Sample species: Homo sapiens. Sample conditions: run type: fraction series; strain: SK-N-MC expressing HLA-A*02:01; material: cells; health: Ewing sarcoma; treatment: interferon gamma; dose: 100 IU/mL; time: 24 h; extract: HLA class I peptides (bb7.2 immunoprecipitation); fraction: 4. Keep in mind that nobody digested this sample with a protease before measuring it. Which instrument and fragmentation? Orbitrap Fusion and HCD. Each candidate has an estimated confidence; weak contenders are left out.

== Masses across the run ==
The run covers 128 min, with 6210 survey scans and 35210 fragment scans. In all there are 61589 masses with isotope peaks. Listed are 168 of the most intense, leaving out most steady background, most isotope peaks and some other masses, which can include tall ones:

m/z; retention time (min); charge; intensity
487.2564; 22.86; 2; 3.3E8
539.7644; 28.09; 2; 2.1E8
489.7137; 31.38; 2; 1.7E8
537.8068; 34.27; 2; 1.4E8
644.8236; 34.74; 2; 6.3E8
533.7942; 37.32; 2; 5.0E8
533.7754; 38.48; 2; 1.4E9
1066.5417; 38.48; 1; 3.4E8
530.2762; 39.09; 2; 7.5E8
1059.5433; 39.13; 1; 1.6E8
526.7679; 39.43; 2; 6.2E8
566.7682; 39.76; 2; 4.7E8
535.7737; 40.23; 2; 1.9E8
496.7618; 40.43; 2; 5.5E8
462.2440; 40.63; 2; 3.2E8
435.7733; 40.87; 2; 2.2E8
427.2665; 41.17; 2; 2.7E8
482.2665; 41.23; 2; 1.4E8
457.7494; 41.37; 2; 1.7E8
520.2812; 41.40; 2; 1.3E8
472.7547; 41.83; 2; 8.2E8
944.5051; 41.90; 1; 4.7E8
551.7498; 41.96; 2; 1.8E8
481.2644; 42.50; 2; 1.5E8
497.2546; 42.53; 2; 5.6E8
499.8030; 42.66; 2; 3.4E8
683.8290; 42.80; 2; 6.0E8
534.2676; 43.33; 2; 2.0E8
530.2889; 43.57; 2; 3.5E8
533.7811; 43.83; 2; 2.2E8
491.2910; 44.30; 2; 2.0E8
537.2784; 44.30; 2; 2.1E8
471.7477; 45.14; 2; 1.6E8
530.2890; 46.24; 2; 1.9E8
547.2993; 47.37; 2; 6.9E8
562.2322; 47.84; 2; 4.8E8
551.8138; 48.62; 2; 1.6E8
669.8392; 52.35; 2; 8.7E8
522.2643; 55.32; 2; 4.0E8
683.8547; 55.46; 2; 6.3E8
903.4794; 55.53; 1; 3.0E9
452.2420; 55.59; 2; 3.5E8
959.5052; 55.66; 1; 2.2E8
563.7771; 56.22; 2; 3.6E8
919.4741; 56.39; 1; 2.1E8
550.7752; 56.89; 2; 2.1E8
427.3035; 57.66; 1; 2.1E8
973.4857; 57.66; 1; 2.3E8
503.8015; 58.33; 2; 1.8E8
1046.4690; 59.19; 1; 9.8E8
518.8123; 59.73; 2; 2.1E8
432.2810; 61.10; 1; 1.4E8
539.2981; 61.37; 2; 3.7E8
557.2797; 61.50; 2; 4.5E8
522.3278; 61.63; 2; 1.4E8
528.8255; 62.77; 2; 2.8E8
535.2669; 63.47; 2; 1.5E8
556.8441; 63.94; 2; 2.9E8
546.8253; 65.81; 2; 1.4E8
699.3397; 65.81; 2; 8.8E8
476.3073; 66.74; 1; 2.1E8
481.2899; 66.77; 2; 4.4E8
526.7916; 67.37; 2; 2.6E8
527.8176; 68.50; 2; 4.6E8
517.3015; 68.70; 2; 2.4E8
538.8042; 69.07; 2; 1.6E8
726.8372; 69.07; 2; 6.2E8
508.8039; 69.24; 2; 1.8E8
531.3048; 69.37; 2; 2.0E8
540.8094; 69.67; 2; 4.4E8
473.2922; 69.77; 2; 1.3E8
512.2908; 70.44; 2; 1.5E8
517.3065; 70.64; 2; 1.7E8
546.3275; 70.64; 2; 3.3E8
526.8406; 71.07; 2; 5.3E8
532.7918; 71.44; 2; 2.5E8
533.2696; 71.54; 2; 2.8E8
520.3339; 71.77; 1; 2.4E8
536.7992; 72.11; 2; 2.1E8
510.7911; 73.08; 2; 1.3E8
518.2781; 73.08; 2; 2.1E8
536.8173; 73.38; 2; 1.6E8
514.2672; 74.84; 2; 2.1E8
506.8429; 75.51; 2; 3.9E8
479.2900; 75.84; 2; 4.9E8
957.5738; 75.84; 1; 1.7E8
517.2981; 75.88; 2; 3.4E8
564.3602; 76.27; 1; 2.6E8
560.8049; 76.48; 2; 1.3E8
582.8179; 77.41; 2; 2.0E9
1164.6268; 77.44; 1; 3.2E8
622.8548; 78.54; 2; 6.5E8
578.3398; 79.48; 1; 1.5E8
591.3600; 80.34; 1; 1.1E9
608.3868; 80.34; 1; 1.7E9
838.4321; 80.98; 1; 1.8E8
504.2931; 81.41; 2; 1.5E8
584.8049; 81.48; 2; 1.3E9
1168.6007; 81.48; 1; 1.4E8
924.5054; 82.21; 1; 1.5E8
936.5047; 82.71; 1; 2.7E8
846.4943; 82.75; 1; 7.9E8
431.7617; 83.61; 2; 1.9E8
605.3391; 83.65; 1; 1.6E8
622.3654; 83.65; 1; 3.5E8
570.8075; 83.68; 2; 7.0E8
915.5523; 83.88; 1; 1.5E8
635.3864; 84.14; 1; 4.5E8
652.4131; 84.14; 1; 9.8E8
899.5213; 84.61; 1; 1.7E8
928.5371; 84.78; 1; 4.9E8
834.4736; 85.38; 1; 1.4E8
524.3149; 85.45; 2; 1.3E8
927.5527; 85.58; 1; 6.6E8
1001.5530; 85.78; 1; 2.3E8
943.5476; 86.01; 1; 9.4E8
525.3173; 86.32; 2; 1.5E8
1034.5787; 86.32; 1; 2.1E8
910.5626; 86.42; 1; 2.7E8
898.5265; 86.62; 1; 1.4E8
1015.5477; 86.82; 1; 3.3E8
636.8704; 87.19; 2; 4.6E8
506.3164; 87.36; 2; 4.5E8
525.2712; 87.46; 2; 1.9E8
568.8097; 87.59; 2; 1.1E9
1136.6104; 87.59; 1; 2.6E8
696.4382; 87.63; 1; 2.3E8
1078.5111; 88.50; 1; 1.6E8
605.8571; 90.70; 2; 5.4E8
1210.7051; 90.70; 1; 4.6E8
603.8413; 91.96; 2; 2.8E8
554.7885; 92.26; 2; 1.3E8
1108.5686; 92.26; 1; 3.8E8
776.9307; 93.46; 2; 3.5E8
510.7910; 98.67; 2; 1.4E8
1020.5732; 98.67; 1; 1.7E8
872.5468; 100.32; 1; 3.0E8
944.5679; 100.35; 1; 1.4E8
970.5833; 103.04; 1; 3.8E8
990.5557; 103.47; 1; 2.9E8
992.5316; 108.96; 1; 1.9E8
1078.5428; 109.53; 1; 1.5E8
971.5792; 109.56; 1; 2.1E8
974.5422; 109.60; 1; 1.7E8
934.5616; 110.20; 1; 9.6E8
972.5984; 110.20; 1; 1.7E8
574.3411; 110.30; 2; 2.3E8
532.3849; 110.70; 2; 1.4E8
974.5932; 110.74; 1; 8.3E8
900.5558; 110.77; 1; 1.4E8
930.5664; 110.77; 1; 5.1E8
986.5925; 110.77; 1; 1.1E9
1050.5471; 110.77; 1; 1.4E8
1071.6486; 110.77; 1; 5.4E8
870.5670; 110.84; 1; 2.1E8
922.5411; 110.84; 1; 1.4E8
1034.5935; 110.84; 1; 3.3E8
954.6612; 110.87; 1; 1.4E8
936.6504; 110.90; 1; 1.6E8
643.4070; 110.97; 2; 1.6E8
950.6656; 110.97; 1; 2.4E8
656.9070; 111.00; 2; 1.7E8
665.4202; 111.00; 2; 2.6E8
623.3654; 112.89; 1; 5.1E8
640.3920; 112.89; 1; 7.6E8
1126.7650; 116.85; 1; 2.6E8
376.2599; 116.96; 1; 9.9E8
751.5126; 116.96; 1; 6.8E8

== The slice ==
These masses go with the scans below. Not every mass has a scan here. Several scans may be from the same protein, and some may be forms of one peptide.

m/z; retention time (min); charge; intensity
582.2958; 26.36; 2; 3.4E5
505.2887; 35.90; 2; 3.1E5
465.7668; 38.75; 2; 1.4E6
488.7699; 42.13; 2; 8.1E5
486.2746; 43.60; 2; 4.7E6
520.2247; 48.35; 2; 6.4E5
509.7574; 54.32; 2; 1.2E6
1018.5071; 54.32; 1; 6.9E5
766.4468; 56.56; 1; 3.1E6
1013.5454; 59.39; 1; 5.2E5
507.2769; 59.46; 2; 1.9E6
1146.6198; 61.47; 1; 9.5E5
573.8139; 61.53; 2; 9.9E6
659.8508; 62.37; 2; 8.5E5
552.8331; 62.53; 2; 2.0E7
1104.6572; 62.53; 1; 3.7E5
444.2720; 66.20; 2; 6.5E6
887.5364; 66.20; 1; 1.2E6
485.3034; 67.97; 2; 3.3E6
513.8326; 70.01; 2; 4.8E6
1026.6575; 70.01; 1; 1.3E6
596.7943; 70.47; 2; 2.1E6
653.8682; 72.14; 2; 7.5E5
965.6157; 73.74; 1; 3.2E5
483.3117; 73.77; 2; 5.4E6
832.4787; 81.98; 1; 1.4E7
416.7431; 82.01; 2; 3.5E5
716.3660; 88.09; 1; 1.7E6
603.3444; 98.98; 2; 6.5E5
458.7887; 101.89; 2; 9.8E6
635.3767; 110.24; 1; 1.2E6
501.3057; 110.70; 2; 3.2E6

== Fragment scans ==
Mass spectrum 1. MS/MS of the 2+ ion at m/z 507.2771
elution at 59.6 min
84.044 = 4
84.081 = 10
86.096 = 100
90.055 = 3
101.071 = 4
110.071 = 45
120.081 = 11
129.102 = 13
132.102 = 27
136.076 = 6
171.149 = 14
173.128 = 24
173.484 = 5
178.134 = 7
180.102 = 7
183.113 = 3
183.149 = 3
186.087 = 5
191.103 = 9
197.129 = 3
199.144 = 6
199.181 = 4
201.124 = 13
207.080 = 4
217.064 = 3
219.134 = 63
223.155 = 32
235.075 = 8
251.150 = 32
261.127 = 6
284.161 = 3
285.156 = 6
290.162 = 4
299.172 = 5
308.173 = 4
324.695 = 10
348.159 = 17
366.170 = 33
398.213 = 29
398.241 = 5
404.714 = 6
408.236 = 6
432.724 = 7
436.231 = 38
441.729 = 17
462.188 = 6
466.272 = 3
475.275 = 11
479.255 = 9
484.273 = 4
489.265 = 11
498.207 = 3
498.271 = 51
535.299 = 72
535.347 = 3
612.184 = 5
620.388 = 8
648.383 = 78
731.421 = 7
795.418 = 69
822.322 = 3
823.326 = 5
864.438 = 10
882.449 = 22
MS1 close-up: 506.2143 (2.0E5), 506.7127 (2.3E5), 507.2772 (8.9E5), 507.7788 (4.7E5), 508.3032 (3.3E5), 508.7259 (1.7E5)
Interpreted peaks: 84.044 -> imm. Q-NH3, 86.096 -> imm. L/I, 101.071 -> imm. Q, 110.071 -> imm. H, 132.102 -> y1, 186.087 -> internal GQ, 201.124 -> y2-H2O, 207.080 -> internal M[Oxidation]S-CO, 217.064 -> internal M[Oxidation]S-H2O, 219.134 -> y2, 223.155 -> a2, 235.075 -> internal M[Oxidation]S, 251.150 -> b2, 261.127 -> internal IM[Oxidation], 285.156 -> internal GQV, 290.162 -> b3-H2O, 299.172 -> internal IGQ, 308.173 -> b3, 324.695 -> b6 2+, 348.159 -> y3-H2O, 366.170 -> y3, 398.213 -> b7 2+, 398.241 -> internal IGQV, 408.236 -> a4, 432.724 -> b8-H2O 2+, 436.231 -> b4, 441.729 -> b8 2+, 475.275 -> precursor-CH4SO 2+, 479.255 -> y4, 498.271 -> precursor-H2O 2+, 535.299 -> b5, 620.388 -> a6, 648.383 -> b6, 731.421 -> b7-CH4SO, 795.418 -> b7, 864.438 -> b8-H2O, 882.449 -> b8
Likeliest peptide: HIGQVIM[Oxidation]SI
Assignment confidence: near certain, 99%

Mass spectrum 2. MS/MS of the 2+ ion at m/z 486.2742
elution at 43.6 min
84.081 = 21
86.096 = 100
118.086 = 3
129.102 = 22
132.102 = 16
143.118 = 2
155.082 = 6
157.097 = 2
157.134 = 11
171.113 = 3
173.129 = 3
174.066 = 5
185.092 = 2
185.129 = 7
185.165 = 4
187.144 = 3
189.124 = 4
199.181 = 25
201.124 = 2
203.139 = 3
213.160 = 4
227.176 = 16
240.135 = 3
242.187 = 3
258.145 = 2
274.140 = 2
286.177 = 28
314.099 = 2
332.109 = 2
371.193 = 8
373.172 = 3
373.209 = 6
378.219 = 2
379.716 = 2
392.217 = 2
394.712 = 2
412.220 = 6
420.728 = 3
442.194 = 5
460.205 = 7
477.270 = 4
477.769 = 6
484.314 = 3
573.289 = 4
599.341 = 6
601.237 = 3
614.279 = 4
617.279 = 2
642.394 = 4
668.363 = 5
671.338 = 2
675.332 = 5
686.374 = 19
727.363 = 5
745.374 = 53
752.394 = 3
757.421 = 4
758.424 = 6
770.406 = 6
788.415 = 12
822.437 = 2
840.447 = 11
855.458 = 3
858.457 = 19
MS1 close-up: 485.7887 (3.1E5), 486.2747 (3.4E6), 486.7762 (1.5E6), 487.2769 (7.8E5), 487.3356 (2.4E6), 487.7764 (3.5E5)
Interpreted peaks: 84.081 -> imm. K-NH3, 86.096 -> imm. L/I, 132.102 -> y1, 155.082 -> internal PG, 157.097 -> internal SP-CO, 171.113 -> y2-H2O, 185.092 -> internal SP, 189.124 -> y2, 199.181 -> a2, 227.176 -> b2, 240.135 -> internal KE-H2O, 242.187 -> internal LK, 258.145 -> internal KE, 286.177 -> y3, 314.099 -> internal EDS-H2O, 332.109 -> internal EDS, 373.172 -> internal KED, 373.209 -> y4, 392.217 -> b7 2+, 420.728 -> b8 2+, 460.205 -> internal KEDS, 477.270 -> precursor-H2O 2+, 484.314 -> b4, 599.341 -> b5, 617.279 -> y6, 668.363 -> b6-H2O, 686.374 -> b6, 727.363 -> y7-H2O, 745.374 -> y7, 822.437 -> b8-H2O, 840.447 -> b8, 858.457 -> y8
Likeliest peptide: ILKEDSPGL
Assignment confidence: near certain, 99%

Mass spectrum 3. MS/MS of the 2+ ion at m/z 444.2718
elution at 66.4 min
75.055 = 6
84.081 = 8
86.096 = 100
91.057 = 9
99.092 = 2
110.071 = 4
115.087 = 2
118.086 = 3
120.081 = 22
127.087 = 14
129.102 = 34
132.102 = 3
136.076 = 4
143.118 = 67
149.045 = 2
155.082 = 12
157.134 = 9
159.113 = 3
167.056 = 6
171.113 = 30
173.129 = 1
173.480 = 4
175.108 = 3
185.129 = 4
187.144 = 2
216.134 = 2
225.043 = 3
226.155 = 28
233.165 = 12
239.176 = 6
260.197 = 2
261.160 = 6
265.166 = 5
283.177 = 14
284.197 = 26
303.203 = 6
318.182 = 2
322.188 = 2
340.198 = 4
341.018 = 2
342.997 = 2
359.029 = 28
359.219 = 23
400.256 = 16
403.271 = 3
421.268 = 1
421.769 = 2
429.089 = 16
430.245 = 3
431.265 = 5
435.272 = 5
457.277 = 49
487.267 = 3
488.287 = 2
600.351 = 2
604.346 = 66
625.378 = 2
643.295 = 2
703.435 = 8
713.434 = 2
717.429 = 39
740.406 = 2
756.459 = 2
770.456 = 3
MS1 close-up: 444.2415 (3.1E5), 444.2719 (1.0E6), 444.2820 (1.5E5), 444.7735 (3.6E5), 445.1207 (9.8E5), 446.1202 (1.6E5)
Interpreted peaks: 84.081 -> imm. K-NH3, 86.096 -> imm. L/I, 118.086 -> y1, 120.081 -> imm. F, 127.087 -> internal GP-CO, 143.118 -> a2, 155.082 -> internal GP, 171.113 -> b2, 175.108 -> y2, 226.155 -> internal PK, 233.165 -> internal LF-CO, 261.160 -> internal LF, 283.177 -> internal GPK, 284.197 -> b3, 303.203 -> y3, 318.182 -> internal LFG, 340.198 -> internal GPKG, 359.219 -> y7 2+, 400.256 -> y4, 403.271 -> a4, 430.245 -> internal FGPK, 431.265 -> b4, 457.277 -> y5, 488.287 -> b5, 604.346 -> y6, 713.434 -> b7, 717.429 -> y7, 770.456 -> b8
Likeliest peptide: GILFGPKGV
Assignment confidence: near certain, 99%

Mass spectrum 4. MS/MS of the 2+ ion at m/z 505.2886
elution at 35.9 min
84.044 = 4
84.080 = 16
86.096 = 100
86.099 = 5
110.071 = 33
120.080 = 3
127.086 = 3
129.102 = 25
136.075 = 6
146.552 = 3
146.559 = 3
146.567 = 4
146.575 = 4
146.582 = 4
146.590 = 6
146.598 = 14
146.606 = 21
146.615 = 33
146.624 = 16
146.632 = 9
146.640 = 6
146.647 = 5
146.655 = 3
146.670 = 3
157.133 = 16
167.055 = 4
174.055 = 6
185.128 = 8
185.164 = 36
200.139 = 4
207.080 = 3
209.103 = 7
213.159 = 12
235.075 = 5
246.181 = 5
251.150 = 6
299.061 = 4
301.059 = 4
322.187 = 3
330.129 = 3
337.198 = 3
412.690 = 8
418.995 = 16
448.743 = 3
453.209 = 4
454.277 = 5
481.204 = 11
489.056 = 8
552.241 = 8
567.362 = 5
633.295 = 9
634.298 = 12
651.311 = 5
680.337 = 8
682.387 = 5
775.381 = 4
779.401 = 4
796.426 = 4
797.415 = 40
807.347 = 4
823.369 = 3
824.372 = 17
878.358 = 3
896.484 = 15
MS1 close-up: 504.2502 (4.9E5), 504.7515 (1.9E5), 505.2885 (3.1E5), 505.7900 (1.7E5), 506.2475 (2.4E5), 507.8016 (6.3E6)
Interpreted peaks: 84.080 -> imm. K-NH3, 86.096 -> imm. L/I, 110.071 -> imm. H, 185.164 -> a2, 213.159 -> b2, 246.181 -> y2, 322.187 -> internal LHA, 330.129 -> internal VDD, 337.198 -> internal HAK, 448.743 -> y8 2+, 454.277 -> y4, 481.204 -> internal DDLH, 567.362 -> y5, 682.387 -> y6, 779.401 -> y7-H2O, 797.415 -> y7, 896.484 -> y8
Likeliest peptide: IVDDLHAKV
Assignment confidence: near certain, 99%

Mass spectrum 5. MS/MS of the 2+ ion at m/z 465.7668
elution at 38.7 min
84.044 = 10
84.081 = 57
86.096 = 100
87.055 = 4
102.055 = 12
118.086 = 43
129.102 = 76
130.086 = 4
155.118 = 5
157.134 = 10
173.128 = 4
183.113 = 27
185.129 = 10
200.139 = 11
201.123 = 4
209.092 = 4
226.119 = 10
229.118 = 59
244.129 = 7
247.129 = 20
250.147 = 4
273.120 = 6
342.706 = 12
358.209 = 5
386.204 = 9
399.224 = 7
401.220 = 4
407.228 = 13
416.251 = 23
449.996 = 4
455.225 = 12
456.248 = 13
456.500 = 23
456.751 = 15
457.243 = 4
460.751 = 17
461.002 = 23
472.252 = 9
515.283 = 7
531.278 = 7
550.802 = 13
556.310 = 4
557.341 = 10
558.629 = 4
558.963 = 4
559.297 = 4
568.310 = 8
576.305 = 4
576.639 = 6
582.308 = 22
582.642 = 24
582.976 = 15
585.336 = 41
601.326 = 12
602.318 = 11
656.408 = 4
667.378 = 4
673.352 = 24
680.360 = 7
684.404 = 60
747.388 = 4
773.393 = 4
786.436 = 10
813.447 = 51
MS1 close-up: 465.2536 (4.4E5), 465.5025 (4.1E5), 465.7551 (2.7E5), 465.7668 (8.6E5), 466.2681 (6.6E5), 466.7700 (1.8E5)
Interpreted peaks: 84.044 -> imm. E-H2O, 84.081 -> imm. K-NH3, 86.096 -> imm. L/I, 87.055 -> imm. N, 102.055 -> imm. E, 118.086 -> y1, 183.113 -> b2-NH3, 200.139 -> b2, 229.118 -> y2-H2O, 247.129 -> y2, 273.120 -> internal TGN, 342.706 -> b7 2+, 358.209 -> b4, 386.204 -> internal TGNI, 407.228 -> b8 2+, 455.225 -> b5-NH3, 456.248 -> internal NIVE, 472.252 -> b5, 557.341 -> a6, 568.310 -> b6-NH3, 585.336 -> b6, 656.408 -> a7, 667.378 -> b7-NH3, 684.404 -> b7, 813.447 -> b8
Likeliest peptide: KATGNIVEV
Assignment confidence: very likely, 95%

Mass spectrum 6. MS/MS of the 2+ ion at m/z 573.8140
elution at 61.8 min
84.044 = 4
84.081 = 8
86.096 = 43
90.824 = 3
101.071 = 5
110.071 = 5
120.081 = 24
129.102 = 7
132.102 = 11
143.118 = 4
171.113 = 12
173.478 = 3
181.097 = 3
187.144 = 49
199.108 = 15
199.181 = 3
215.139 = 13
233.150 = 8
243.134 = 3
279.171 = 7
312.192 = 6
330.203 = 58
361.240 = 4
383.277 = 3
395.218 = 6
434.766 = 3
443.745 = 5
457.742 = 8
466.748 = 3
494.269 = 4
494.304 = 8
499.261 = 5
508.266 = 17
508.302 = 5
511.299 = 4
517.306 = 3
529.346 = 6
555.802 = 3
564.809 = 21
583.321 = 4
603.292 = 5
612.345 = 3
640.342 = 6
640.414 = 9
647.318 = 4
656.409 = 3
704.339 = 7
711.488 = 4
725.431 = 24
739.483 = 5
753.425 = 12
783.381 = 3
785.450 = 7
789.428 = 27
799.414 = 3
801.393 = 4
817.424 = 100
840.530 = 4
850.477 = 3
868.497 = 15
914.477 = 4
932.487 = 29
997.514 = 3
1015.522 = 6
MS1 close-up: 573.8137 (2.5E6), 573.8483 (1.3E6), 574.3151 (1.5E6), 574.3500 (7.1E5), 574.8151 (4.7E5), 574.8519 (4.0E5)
Interpreted peaks: 84.044 -> imm. E-H2O, 86.096 -> imm. L/I, 132.102 -> y1, 143.118 -> internal GL-CO, 171.113 -> internal GL, 181.097 -> internal PT-H2O, 187.144 -> a2, 199.108 -> internal PT, 215.139 -> b2, 233.150 -> y2, 312.192 -> y3-H2O, 330.203 -> y3, 457.742 -> b8 2+, 466.748 -> y8 2+, 499.261 -> b9-H2O 2+, 508.266 -> b9 2+, 564.809 -> precursor-H2O 2+, 583.321 -> b5-CH4SO, 640.342 -> b6-CH4SO, 647.318 -> b5, 656.409 -> y6, 704.339 -> b6, 753.425 -> b7-CH4SO, 785.450 -> y7, 789.428 -> a7, 799.414 -> b7-H2O, 817.424 -> b7, 850.477 -> b8-CH4SO, 914.477 -> b8, 932.487 -> y8, 997.514 -> b9-H2O, 1015.522 -> b9
Likeliest peptide: TLM[Oxidation]ERGLPTL
Assignment confidence: near certain, 99%

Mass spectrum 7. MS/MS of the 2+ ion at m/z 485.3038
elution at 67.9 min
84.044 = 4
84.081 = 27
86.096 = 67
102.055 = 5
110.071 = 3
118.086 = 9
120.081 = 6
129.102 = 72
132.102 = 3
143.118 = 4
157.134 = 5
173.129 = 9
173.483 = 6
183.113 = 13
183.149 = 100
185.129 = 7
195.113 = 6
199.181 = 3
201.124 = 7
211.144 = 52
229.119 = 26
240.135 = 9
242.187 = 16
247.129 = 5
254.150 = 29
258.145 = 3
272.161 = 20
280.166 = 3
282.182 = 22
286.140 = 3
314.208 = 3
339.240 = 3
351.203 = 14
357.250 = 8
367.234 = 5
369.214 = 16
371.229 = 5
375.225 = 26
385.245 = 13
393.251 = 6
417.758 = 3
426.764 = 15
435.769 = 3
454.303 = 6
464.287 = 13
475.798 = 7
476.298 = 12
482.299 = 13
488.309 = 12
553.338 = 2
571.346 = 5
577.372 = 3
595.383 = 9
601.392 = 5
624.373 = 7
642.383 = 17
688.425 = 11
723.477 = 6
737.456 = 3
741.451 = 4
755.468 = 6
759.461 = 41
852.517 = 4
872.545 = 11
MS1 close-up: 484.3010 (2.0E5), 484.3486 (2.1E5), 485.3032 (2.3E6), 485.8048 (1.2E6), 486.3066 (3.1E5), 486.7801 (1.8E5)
Interpreted peaks: 84.044 -> imm. E-H2O, 84.081 -> imm. K-NH3, 86.096 -> imm. L/I, 102.055 -> imm. E, 118.086 -> y1, 157.134 -> internal LA-CO, 173.129 -> internal SI-CO, 183.113 -> internal SI-H2O, 183.149 -> a2, 185.129 -> internal LA, 201.124 -> internal SI, 211.144 -> b2, 229.119 -> y2-H2O, 240.135 -> internal KE-H2O, 242.187 -> internal IK, 247.129 -> y2, 254.150 -> internal LAS-H2O, 258.145 -> internal KE, 272.161 -> internal LAS, 282.182 -> b3, 314.208 -> internal SII, 351.203 -> b4-H2O, 369.214 -> b4, 371.229 -> y7-H2O 2+, 375.225 -> y3, 385.245 -> internal LASI, 417.758 -> b8-H2O 2+, 426.764 -> b8 2+, 454.303 -> a5, 464.287 -> b5-H2O, 476.298 -> precursor-H2O 2+, 482.299 -> b5, 488.309 -> y4, 577.372 -> b6-H2O, 595.383 -> b6, 601.392 -> y5, 688.425 -> y6, 723.477 -> b7, 741.451 -> y7-H2O, 759.461 -> y7, 852.517 -> b8, 872.545 -> y8
Likeliest peptide: PLASIIKEV
Assignment confidence: near certain, 99%

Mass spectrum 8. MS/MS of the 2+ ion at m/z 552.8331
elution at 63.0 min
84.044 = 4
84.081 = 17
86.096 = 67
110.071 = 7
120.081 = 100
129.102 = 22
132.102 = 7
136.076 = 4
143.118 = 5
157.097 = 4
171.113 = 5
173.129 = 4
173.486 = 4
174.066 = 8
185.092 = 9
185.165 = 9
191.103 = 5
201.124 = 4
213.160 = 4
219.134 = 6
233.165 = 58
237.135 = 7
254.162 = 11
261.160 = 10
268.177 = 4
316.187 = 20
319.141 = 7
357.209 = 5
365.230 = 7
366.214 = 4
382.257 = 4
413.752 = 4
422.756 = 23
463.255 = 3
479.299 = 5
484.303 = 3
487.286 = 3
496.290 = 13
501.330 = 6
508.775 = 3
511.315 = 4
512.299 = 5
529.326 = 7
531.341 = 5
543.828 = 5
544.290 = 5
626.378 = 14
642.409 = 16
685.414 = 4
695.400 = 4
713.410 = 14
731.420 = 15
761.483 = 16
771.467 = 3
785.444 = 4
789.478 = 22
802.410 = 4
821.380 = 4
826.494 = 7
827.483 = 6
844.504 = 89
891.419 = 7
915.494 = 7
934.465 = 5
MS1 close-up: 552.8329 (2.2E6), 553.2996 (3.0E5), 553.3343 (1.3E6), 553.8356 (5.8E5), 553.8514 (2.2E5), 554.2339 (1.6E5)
Interpreted peaks: 84.081 -> imm. K-NH3, 86.096 -> imm. L/I, 120.081 -> imm. F, 132.102 -> y1, 157.097 -> internal PS-CO, 185.092 -> internal PS, 201.124 -> y2-H2O, 219.134 -> y2, 233.165 -> a2, 254.162 -> internal PR, 261.160 -> b2, 316.187 -> y3, 382.257 -> internal PRK, 413.752 -> y7-H2O 2+, 422.756 -> y7 2+, 463.255 -> y4, 479.299 -> y8 2+, 487.286 -> b8 2+, 529.326 -> internal PRKF, 543.828 -> precursor-H2O 2+, 626.378 -> internal PRKFP, 642.409 -> b5, 713.410 -> internal PRKFPS, 761.483 -> a6, 771.467 -> b6-H2O, 789.478 -> b6, 826.494 -> y7-H2O, 827.483 -> y7-NH3, 844.504 -> y7
Likeliest peptide: FLPRKFPSL
Assignment confidence: near certain, 99%

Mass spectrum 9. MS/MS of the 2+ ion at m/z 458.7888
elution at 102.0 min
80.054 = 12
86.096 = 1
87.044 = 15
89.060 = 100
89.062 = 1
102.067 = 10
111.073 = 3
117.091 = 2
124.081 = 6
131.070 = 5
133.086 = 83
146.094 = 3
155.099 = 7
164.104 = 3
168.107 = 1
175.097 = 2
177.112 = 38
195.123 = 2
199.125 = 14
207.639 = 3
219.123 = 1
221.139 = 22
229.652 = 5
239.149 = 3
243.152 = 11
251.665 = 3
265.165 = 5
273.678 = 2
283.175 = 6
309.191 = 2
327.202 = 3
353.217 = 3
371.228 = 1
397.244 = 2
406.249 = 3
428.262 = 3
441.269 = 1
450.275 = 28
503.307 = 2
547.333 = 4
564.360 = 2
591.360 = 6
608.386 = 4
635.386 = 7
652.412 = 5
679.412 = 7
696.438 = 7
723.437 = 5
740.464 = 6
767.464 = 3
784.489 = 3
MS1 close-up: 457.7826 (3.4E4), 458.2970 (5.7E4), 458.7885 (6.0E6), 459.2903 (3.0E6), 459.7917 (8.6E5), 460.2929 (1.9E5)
Interpreted peaks: none
Likeliest peptide: unknown

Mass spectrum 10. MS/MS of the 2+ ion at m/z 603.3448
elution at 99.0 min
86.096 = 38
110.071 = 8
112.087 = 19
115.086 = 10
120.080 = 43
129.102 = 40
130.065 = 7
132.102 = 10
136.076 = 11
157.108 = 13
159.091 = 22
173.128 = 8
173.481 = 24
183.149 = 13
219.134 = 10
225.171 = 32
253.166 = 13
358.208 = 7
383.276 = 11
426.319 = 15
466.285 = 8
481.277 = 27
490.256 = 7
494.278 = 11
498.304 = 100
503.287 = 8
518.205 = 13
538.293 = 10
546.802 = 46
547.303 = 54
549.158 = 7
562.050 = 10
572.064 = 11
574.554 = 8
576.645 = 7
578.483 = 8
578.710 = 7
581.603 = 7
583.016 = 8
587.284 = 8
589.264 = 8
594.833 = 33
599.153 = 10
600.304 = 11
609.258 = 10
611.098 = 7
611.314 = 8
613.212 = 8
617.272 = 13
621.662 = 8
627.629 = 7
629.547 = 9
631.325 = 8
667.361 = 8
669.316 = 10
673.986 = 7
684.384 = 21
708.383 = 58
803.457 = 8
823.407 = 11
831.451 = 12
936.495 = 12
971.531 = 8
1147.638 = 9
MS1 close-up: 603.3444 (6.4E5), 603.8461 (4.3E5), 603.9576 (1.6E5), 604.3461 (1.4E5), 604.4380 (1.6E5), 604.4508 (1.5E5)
Interpreted peaks: 86.096 -> imm. L/I, 112.087 -> imm. R-NH3, 120.080 -> imm. F, 132.102 -> y1, 159.091 -> imm. W, 219.134 -> y2, 253.166 -> b2-NH3, 358.208 -> y3-NH3, 383.276 -> b3, 481.277 -> b4-NH3, 490.256 -> internal WFR, 494.278 -> b7 2+, 498.304 -> b4, 594.833 -> precursor-NH3 2+, 667.361 -> b5-NH3, 684.384 -> b5, 708.383 -> y5, 803.457 -> a6, 823.407 -> y6, 831.451 -> b6, 936.495 -> y7
Likeliest peptide: RLLDWFRSL
Assignment confidence: near certain, 99%

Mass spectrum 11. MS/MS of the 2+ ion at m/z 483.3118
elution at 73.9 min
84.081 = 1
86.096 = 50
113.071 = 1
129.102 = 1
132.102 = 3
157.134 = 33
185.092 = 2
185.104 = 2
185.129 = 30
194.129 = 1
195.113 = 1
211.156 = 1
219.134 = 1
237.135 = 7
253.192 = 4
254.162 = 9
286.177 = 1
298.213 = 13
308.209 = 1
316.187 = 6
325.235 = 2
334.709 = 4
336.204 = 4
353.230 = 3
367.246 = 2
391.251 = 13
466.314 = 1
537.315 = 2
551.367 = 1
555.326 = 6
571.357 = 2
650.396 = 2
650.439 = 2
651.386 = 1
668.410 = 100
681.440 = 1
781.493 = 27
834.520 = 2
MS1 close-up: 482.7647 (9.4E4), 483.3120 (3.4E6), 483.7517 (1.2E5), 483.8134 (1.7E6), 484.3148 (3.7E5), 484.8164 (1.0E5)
Interpreted peaks: 86.096 -> imm. L/I, 132.102 -> y1, 157.134 -> a2, 185.092 -> internal PS, 185.129 -> b2, 219.134 -> y2, 254.162 -> internal PR, 298.213 -> b3, 316.187 -> y3, 334.709 -> y6 2+, 353.230 -> internal PRV, 367.246 -> internal IPR, 391.251 -> y7 2+, 466.314 -> internal IPRV, 537.315 -> internal PRVPS, 551.367 -> b5, 571.357 -> y5, 650.396 -> y6-H2O, 650.439 -> b6, 651.386 -> y6-NH3, 668.410 -> y6, 781.493 -> y7, 834.520 -> b8
Likeliest peptide: AIIPRVPSL
Assignment confidence: near certain, 99%

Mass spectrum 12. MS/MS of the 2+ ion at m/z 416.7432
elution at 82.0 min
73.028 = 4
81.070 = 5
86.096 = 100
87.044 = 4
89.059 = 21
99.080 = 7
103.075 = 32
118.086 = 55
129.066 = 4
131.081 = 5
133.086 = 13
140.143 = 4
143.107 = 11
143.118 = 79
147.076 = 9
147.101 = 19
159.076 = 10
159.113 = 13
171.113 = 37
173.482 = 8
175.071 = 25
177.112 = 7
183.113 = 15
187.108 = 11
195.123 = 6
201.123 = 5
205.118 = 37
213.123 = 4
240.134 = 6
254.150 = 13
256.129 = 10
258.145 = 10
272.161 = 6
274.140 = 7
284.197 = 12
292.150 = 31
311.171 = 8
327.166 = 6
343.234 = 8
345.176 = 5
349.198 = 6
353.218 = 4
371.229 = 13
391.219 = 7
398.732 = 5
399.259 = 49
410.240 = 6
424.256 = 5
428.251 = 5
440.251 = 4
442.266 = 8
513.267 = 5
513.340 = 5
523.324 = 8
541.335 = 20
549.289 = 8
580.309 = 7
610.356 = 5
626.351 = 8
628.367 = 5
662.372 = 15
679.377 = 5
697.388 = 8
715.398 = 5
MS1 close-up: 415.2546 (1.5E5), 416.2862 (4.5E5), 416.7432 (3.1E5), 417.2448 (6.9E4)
Interpreted peaks: 86.096 -> imm. L/I, 118.086 -> y1, 131.081 -> internal SA-CO, 143.118 -> a2, 147.076 -> internal SS-CO, 159.076 -> internal SA, 171.113 -> b2, 175.071 -> internal SS, 183.113 -> internal LS-H2O, 187.108 -> y2-H2O, 201.123 -> internal LS, 205.118 -> y2, 240.134 -> internal SAV-H2O, 254.150 -> internal LSA-H2O, 258.145 -> internal SAV, 272.161 -> internal LSA, 274.140 -> y3-H2O, 284.197 -> b3, 292.150 -> y3, 343.234 -> a4, 345.176 -> internal SAVS, 353.218 -> b4-H2O, 371.229 -> b4, 391.219 -> y4, 424.256 -> b5-H2O, 442.266 -> b5, 513.340 -> a6, 523.324 -> b6-H2O, 541.335 -> b6, 549.289 -> y6, 610.356 -> b7-H2O, 628.367 -> b7, 662.372 -> y7, 697.388 -> b8-H2O, 715.398 -> b8
Likeliest peptide: GLLSAVSSV
Assignment confidence: very likely, 90%
Next best: SLGLAVSSV - long shot, 5%

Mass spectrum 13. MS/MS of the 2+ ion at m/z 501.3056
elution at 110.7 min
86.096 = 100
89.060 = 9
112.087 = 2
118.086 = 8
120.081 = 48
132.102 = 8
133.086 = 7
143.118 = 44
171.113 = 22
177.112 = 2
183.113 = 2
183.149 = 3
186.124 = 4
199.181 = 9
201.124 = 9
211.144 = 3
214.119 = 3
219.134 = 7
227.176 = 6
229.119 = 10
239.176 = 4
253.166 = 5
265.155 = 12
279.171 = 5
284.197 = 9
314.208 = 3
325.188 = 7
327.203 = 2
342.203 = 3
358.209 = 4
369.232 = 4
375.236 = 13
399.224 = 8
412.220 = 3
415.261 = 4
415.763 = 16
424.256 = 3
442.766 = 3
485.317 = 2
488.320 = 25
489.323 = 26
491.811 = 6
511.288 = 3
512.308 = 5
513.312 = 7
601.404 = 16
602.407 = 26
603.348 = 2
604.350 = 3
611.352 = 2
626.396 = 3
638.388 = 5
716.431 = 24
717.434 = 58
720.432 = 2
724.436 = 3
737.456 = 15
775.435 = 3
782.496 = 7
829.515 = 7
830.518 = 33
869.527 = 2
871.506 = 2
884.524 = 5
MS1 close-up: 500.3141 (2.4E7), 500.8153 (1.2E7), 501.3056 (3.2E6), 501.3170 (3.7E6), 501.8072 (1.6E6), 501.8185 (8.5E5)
Interpreted peaks: 86.096 -> imm. L/I, 118.086 -> y1, 120.081 -> imm. F, 199.181 -> a2, 227.176 -> b2, 265.155 -> y2, 314.208 -> b3, 325.188 -> internal PLN, 327.203 -> internal LNV, 412.220 -> internal SPLN, 424.256 -> internal PLNV, 638.388 -> b6, 720.432 -> b7-NH3, 737.456 -> b7, 775.435 -> y7, 884.524 -> b8
Likeliest peptide: ILSPLNVFV
Assignment confidence: near certain, 99%

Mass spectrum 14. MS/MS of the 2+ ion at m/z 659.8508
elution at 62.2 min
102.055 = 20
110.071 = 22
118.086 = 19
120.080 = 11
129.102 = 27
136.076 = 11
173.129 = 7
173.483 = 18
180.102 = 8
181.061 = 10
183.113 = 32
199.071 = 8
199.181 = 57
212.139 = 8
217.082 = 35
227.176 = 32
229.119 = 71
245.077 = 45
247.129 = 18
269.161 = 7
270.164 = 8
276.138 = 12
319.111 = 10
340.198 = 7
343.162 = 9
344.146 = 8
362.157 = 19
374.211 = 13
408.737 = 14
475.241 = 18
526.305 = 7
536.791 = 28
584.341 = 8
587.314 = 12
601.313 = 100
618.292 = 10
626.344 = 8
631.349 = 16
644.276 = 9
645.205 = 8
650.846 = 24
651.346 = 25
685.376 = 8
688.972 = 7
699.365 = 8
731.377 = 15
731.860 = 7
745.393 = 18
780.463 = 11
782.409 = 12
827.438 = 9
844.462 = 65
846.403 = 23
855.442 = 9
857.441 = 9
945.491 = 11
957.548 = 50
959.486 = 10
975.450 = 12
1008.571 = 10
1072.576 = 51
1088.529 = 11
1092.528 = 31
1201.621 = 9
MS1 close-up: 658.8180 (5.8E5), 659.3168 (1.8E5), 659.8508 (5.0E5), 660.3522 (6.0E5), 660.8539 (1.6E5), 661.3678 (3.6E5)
Interpreted peaks: 102.055 -> imm. E, 118.086 -> y1, 199.181 -> a2, 217.082 -> internal DE-CO, 227.176 -> b2, 229.119 -> y2-H2O, 245.077 -> internal DE, 247.129 -> y2, 276.138 -> internal M[Oxidation]K, 343.162 -> internal ENV, 344.146 -> y3-H2O, 362.157 -> y3, 374.211 -> b3, 475.241 -> y4, 536.791 -> b9 2+, 601.313 -> b10 2+, 631.349 -> b5, 650.846 -> precursor-H2O 2+, 651.346 -> precursor-H2O 2+ 13C, 745.393 -> b6, 780.463 -> b7-CH4SO, 827.438 -> b7-NH3, 844.462 -> b7, 945.491 -> y8, 957.548 -> b8, 1008.571 -> b9-CH4SO, 1072.576 -> b9, 1092.528 -> y9, 1201.621 -> b10
Likeliest peptide: ILM[Oxidation]KENVLDEV
Assignment confidence: near certain, 99%

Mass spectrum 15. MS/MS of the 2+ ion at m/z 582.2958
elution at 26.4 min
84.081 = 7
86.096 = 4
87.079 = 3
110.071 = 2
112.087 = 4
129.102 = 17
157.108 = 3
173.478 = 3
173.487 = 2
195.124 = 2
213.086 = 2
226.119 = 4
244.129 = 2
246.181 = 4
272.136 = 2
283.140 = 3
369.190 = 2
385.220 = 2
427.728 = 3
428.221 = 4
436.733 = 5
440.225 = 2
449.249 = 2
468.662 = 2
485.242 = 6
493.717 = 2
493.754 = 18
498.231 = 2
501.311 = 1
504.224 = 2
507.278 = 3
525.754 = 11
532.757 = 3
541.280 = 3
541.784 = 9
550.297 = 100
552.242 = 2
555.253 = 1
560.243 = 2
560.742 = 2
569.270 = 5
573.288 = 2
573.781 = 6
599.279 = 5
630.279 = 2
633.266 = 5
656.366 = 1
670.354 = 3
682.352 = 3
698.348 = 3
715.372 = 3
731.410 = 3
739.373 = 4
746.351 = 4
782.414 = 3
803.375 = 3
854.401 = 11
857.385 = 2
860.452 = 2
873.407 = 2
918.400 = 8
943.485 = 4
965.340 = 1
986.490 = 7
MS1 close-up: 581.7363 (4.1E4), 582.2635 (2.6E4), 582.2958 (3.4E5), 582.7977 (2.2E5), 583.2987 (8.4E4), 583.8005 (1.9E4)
Interpreted peaks: 84.081 -> imm. K-NH3, 112.087 -> imm. R-NH3, 246.181 -> y2, 369.190 -> b3-CH4SO, 440.225 -> b4-CH4SO, 504.224 -> b4, 550.297 -> precursor-CH4SO 2+, 569.270 -> b5-CH4SO, 573.288 -> precursor-H2O 2+, 573.781 -> precursor-NH3 2+, 633.266 -> b5, 731.410 -> y6, 860.452 -> y7, 918.400 -> b7, 943.485 -> y8-CH4SO
Likeliest peptide: RM[Oxidation]EAEREKV
Assignment confidence: toss-up, 50%
Next best: RM[Oxidation]AEEIGDKV - long shot, 35%

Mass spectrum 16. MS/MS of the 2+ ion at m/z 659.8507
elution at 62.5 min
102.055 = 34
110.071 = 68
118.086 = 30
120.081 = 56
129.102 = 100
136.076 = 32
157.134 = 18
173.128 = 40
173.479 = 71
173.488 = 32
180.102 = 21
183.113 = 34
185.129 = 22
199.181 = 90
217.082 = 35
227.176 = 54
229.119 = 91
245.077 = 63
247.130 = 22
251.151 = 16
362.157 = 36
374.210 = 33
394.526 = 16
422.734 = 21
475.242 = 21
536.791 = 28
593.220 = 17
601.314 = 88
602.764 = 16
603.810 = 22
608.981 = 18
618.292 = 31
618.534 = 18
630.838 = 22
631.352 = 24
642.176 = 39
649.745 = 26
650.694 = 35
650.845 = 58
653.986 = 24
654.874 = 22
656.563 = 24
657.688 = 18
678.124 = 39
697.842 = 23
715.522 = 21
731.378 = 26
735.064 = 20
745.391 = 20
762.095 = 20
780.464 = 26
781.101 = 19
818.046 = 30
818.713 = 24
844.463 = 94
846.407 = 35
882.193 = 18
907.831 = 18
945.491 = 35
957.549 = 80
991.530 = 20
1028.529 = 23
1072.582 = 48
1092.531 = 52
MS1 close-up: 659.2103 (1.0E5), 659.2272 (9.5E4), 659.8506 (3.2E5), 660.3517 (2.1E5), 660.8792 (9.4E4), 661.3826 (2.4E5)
The same precursor as scan 14 and at about the same time. Recurring here: that scan's b9 2+, b10 2+, y1, y2, y3, y4, y8 and y9.
Interpreted peaks: 102.055 -> imm. E, 118.086 -> y1, 199.181 -> a2, 217.082 -> internal DE-CO, 227.176 -> b2, 229.119 -> y2-H2O, 245.077 -> internal DE, 247.130 -> y2, 362.157 -> y3, 374.210 -> b3, 422.734 -> b7 2+, 475.242 -> y4, 536.791 -> b9 2+, 601.314 -> b10 2+, 631.352 -> b5, 650.845 -> precursor-H2O 2+, 745.391 -> b6, 780.464 -> b7-CH4SO, 844.463 -> b7, 945.491 -> y8, 957.549 -> b8, 1028.529 -> y9-CH4SO, 1072.582 -> b9, 1092.531 -> y9
Likeliest peptide: ILM[Oxidation]KENVLDEV
Assignment confidence: near certain, 99%

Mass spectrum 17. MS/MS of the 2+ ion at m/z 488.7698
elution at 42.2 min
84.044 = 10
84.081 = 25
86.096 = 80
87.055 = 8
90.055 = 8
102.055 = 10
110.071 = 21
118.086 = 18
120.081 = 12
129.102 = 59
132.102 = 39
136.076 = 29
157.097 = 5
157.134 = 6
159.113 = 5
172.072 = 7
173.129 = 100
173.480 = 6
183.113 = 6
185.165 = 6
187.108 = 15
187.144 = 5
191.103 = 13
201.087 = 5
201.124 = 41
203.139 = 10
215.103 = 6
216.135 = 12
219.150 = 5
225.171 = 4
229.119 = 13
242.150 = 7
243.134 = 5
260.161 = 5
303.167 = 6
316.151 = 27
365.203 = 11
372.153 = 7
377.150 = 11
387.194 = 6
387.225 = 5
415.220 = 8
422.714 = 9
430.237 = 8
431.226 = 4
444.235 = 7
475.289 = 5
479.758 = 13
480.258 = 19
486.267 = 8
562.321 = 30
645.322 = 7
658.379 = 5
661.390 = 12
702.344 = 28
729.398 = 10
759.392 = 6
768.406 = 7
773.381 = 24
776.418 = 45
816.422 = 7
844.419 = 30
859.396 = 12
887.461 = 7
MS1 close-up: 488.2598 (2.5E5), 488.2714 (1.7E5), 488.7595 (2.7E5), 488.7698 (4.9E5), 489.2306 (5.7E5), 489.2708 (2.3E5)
Interpreted peaks: 84.044 -> imm. Q-NH3, 84.081 -> imm. K-NH3, 86.096 -> imm. L/I, 132.102 -> y1, 159.113 -> internal VS-CO, 173.129 -> a2, 183.113 -> b2-H2O, 187.108 -> internal VS, 201.124 -> b2, 215.103 -> internal DV, 216.135 -> internal SK, 229.119 -> internal LD, 242.150 -> y2-H2O, 243.134 -> y2-NH3, 260.161 -> y2, 303.167 -> internal SSK, 316.151 -> b3, 387.225 -> a4, 415.220 -> b4, 431.226 -> internal SSKQ, 475.289 -> y4, 480.258 -> precursor-NH3 2+, 562.321 -> y5, 661.390 -> y6, 759.392 -> y7-NH3, 776.418 -> y7
Likeliest peptide: SLDVSSKQL
Assignment confidence: near certain, 99%

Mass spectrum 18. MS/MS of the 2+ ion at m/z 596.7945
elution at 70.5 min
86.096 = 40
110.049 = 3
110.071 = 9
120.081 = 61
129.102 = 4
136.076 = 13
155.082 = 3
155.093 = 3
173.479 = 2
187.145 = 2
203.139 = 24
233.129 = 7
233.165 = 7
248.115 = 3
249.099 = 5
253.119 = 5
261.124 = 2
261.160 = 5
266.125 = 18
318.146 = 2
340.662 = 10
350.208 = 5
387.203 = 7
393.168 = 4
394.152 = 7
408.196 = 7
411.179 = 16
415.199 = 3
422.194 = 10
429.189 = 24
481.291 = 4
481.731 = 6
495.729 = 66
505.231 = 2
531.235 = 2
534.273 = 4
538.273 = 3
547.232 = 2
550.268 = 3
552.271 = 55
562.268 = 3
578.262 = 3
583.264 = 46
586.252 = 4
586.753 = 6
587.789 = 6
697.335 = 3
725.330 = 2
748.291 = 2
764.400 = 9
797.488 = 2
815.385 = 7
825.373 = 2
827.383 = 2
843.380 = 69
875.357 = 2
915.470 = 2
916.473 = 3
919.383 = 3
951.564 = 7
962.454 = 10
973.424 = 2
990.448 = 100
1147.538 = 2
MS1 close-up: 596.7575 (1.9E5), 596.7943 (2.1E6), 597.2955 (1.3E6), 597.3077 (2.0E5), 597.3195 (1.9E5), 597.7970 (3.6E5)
Interpreted peaks: 86.096 -> imm. L/I, 110.071 -> imm. H, 120.081 -> imm. F, 136.076 -> imm. Y, 155.082 -> internal PG, 203.139 -> y2, 233.129 -> internal YP-CO, 233.165 -> internal FL-CO, 248.115 -> b2-H2O, 249.099 -> b2-NH3, 261.124 -> internal YP, 261.160 -> internal FL, 266.125 -> b2, 318.146 -> internal YPG, 340.662 -> b6 2+, 350.208 -> y3, 408.196 -> internal PYF, 411.179 -> b3-H2O, 415.199 -> internal YPGP, 422.194 -> b7 2+, 429.189 -> b3, 495.729 -> b8 2+, 552.271 -> b9 2+, 562.268 -> internal PGPYF, 583.264 -> b5, 587.789 -> precursor-H2O 2+, 764.400 -> y7, 815.385 -> a7, 825.373 -> b7-H2O, 843.380 -> b7, 962.454 -> a8, 973.424 -> b8-NH3, 990.448 -> b8
Likeliest peptide: HQYPGPYFLA
Assignment confidence: near certain, 99%

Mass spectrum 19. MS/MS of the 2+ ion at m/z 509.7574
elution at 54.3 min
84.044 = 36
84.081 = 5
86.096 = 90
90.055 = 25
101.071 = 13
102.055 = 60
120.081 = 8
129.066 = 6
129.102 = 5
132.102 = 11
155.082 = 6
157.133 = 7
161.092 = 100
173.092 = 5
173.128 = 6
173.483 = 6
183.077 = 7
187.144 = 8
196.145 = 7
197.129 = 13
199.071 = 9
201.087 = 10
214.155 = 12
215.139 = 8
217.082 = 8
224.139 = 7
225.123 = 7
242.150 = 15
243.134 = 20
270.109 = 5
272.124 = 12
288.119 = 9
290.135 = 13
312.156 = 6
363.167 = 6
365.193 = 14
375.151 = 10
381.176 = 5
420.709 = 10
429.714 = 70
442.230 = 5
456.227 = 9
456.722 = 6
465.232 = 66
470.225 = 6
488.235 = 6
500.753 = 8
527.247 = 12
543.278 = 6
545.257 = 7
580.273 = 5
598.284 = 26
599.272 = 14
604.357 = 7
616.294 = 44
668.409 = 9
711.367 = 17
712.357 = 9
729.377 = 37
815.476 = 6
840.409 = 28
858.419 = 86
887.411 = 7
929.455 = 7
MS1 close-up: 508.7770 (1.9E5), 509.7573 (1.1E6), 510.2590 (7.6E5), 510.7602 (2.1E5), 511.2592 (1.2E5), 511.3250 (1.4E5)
Interpreted peaks: 84.044 -> imm. E-H2O, 86.096 -> imm. L/I, 90.055 -> y1, 101.071 -> a1, 102.055 -> imm. E, 161.092 -> y2, 173.092 -> internal EA-CO, 183.077 -> internal EA-H2O, 199.071 -> internal SE-H2O, 201.087 -> internal EA, 214.155 -> a2, 215.139 -> internal LE-CO, 217.082 -> internal SE, 224.139 -> b2-H2O, 225.123 -> b2-NH3, 242.150 -> b2, 243.134 -> internal LE, 270.109 -> internal SEA-H2O, 272.124 -> y3-H2O, 288.119 -> internal SEA, 290.135 -> y3, 312.156 -> b3-NH3, 375.151 -> internal SSEA, 500.753 -> precursor-H2O 2+, 527.247 -> b5-H2O, 545.257 -> b5, 598.284 -> b6-H2O, 599.272 -> b6-NH3, 616.294 -> b6, 711.367 -> b7-H2O, 712.357 -> b7-NH3, 729.377 -> b7, 840.409 -> b8-H2O, 858.419 -> b8, 929.455 -> b9
Likeliest peptide: QLSSEALEAA
Assignment confidence: near certain, 99%

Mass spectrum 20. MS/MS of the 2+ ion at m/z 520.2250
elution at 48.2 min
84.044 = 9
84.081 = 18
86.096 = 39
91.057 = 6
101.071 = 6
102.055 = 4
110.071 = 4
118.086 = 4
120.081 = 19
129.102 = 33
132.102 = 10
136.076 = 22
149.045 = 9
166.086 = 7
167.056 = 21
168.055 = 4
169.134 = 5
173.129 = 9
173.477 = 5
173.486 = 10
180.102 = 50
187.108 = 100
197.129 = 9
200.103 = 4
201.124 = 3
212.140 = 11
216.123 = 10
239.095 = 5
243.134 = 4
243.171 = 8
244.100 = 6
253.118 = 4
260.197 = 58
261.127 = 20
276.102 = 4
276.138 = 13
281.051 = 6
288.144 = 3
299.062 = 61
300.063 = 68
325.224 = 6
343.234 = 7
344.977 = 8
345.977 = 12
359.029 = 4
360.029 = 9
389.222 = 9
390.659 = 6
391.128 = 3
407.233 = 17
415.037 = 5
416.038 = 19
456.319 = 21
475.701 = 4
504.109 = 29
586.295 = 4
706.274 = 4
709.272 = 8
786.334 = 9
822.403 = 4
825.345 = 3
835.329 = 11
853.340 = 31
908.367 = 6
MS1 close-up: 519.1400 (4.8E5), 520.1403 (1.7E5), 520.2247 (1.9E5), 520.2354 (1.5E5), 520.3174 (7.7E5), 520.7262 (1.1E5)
Interpreted peaks: 84.044 -> imm. E-H2O, 101.071 -> imm. Q, 102.055 -> imm. E, 120.081 -> imm. F, 187.108 -> y2, 706.274 -> b6, 825.345 -> a7, 835.329 -> b7-H2O, 853.340 -> b7
Likeliest peptide: VM[Oxidation]QDESFPA
Assignment confidence: very likely, 85%

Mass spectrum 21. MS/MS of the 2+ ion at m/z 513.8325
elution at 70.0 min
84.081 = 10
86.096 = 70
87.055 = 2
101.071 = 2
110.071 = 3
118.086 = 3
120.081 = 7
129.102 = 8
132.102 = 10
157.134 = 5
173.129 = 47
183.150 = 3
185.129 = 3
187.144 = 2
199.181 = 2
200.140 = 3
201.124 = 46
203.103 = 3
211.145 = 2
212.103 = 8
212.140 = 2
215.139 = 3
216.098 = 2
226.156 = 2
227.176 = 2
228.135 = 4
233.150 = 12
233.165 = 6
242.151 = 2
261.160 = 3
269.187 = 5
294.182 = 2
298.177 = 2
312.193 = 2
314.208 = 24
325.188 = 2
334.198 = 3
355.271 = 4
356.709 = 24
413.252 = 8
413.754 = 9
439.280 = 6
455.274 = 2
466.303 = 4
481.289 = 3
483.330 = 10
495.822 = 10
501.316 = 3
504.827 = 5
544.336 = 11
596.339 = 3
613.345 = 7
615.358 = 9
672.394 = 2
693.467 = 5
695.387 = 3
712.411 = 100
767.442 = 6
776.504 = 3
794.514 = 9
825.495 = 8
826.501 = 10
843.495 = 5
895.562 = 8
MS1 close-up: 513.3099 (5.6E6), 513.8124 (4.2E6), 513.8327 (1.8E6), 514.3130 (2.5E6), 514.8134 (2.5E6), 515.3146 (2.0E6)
Interpreted peaks: 84.081 -> imm. K-NH3, 86.096 -> imm. L/I, 101.071 -> imm. Q, 132.102 -> y1, 215.139 -> y2-H2O, 233.150 -> y2, 233.165 -> b4-H2O 2+, 294.182 -> internal PLT-H2O, 312.193 -> internal PLT, 334.198 -> y3, 355.271 -> b3, 439.280 -> b8-H2O 2+, 466.303 -> b4-NH3, 483.330 -> b4, 504.827 -> precursor-H2O 2+, 544.336 -> y5, 672.394 -> y6, 693.467 -> b6, 776.504 -> b7-H2O, 794.514 -> b7, 895.562 -> b8
Likeliest peptide: KLIQPLTTL
Assignment confidence: near certain, 99%
Probably co-isolated: SLIPNLRNV, charge 2, m/z 513.31; its peaks: 118.086 -> y1, 201.124 -> b2, 314.208 -> b3, 501.316 -> y4, 615.358 -> y5, 712.411 -> y6, 825.495 -> y7

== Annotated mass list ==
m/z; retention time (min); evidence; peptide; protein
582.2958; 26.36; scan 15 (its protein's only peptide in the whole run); RM[Oxidation]EAEREKV (uncertain); CPLX2, if the peptide is right (rests on one peptide)
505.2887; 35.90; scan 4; IVDDLHAKV; BLTP1
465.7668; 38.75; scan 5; KATGNIVEV; TCP11L2
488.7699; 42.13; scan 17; SLDVSSKQL; MAP1A
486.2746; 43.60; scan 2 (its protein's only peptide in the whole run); ILKEDSPGL; MED1 (rests on one peptide)
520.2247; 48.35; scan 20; VM[Oxidation]QDESFPA; MAP1A (or a close relative)
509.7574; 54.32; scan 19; QLSSEALEAA; RPL10 (or a close relative)
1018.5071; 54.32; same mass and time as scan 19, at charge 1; QLSSEALEAA; RPL10 (or a close relative)
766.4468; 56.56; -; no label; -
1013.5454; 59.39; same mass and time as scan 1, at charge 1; HIGQVIM[Oxidation]SI; RPL10 (or a close relative)
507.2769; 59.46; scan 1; HIGQVIM[Oxidation]SI; RPL10 (or a close relative)
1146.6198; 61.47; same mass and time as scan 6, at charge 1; TLM[Oxidation]ERGLPTL; TCP11L2
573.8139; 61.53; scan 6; TLM[Oxidation]ERGLPTL; TCP11L2
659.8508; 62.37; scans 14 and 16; ILM[Oxidation]KENVLDEV; SAMD9L
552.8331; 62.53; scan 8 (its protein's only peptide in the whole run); FLPRKFPSL; BOP1 (rests on one peptide)
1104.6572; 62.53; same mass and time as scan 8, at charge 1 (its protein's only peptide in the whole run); FLPRKFPSL; BOP1 (rests on one peptide)
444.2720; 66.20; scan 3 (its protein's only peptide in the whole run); GILFGPKGV; CRIP2 (rests on one peptide)
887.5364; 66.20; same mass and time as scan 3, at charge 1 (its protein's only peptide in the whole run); GILFGPKGV; CRIP2 (rests on one peptide)
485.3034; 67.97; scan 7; PLASIIKEV; ELMO2
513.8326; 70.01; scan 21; KLIQPLTTL; SAMD9L
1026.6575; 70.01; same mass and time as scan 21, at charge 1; KLIQPLTTL; SAMD9L
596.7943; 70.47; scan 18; HQYPGPYFLA; SAMD9L
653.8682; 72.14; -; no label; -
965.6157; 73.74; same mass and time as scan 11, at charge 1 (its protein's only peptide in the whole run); AIIPRVPSL; RPP38 (rests on one peptide)
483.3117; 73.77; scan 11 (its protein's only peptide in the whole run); AIIPRVPSL; RPP38 (rests on one peptide)
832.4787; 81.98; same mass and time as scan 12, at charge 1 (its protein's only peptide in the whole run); GLLSAVSSV; TELO2 (rests on one peptide)
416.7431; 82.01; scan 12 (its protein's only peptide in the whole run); GLLSAVSSV; TELO2 (rests on one peptide)
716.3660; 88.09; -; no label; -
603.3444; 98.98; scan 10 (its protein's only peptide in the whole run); RLLDWFRSL; ARL8B (rests on one peptide)
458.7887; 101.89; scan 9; no label; -
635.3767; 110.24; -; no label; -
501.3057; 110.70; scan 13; ILSPLNVFV; BLTP1

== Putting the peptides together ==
- Scans 1 and 19: 2 peptides of Large ribosomal subunit protein uL16 (RPL10, P27635). These scans cover residues 59-68 and 130-138 of its 214 residues. Each could also come from a close relative.
- Scans 4 and 13: 2 peptides of Bridge-like lipid transfer protein family member 1 (BLTP1, Q2LD37). These scans cover residues 858-866 and 1656-1664 of its 5005 residues.
- Scans 5 and 6: 2 peptides of T-complex protein 11-like protein 2 (TCP11L2, Q8N4U5). These scans cover residues 202-210 and 403-412 of its 519 residues.
- Scans 14, 16, 18 and 21: 3 peptides of Sterile alpha motif domain-containing protein 9-like (SAMD9L, Q8IVG5). These scans cover residues 135-145, 1398-1406 and 1421-1430 of its 1584 residues.
- Scans 17 and 20: 2 peptides of Microtubule-associated protein 1A (MAP1A, P78559). These scans cover residues 1209-1217 and 2790-2798 of its 2803 residues. 1 of the peptides could also come from a close relative.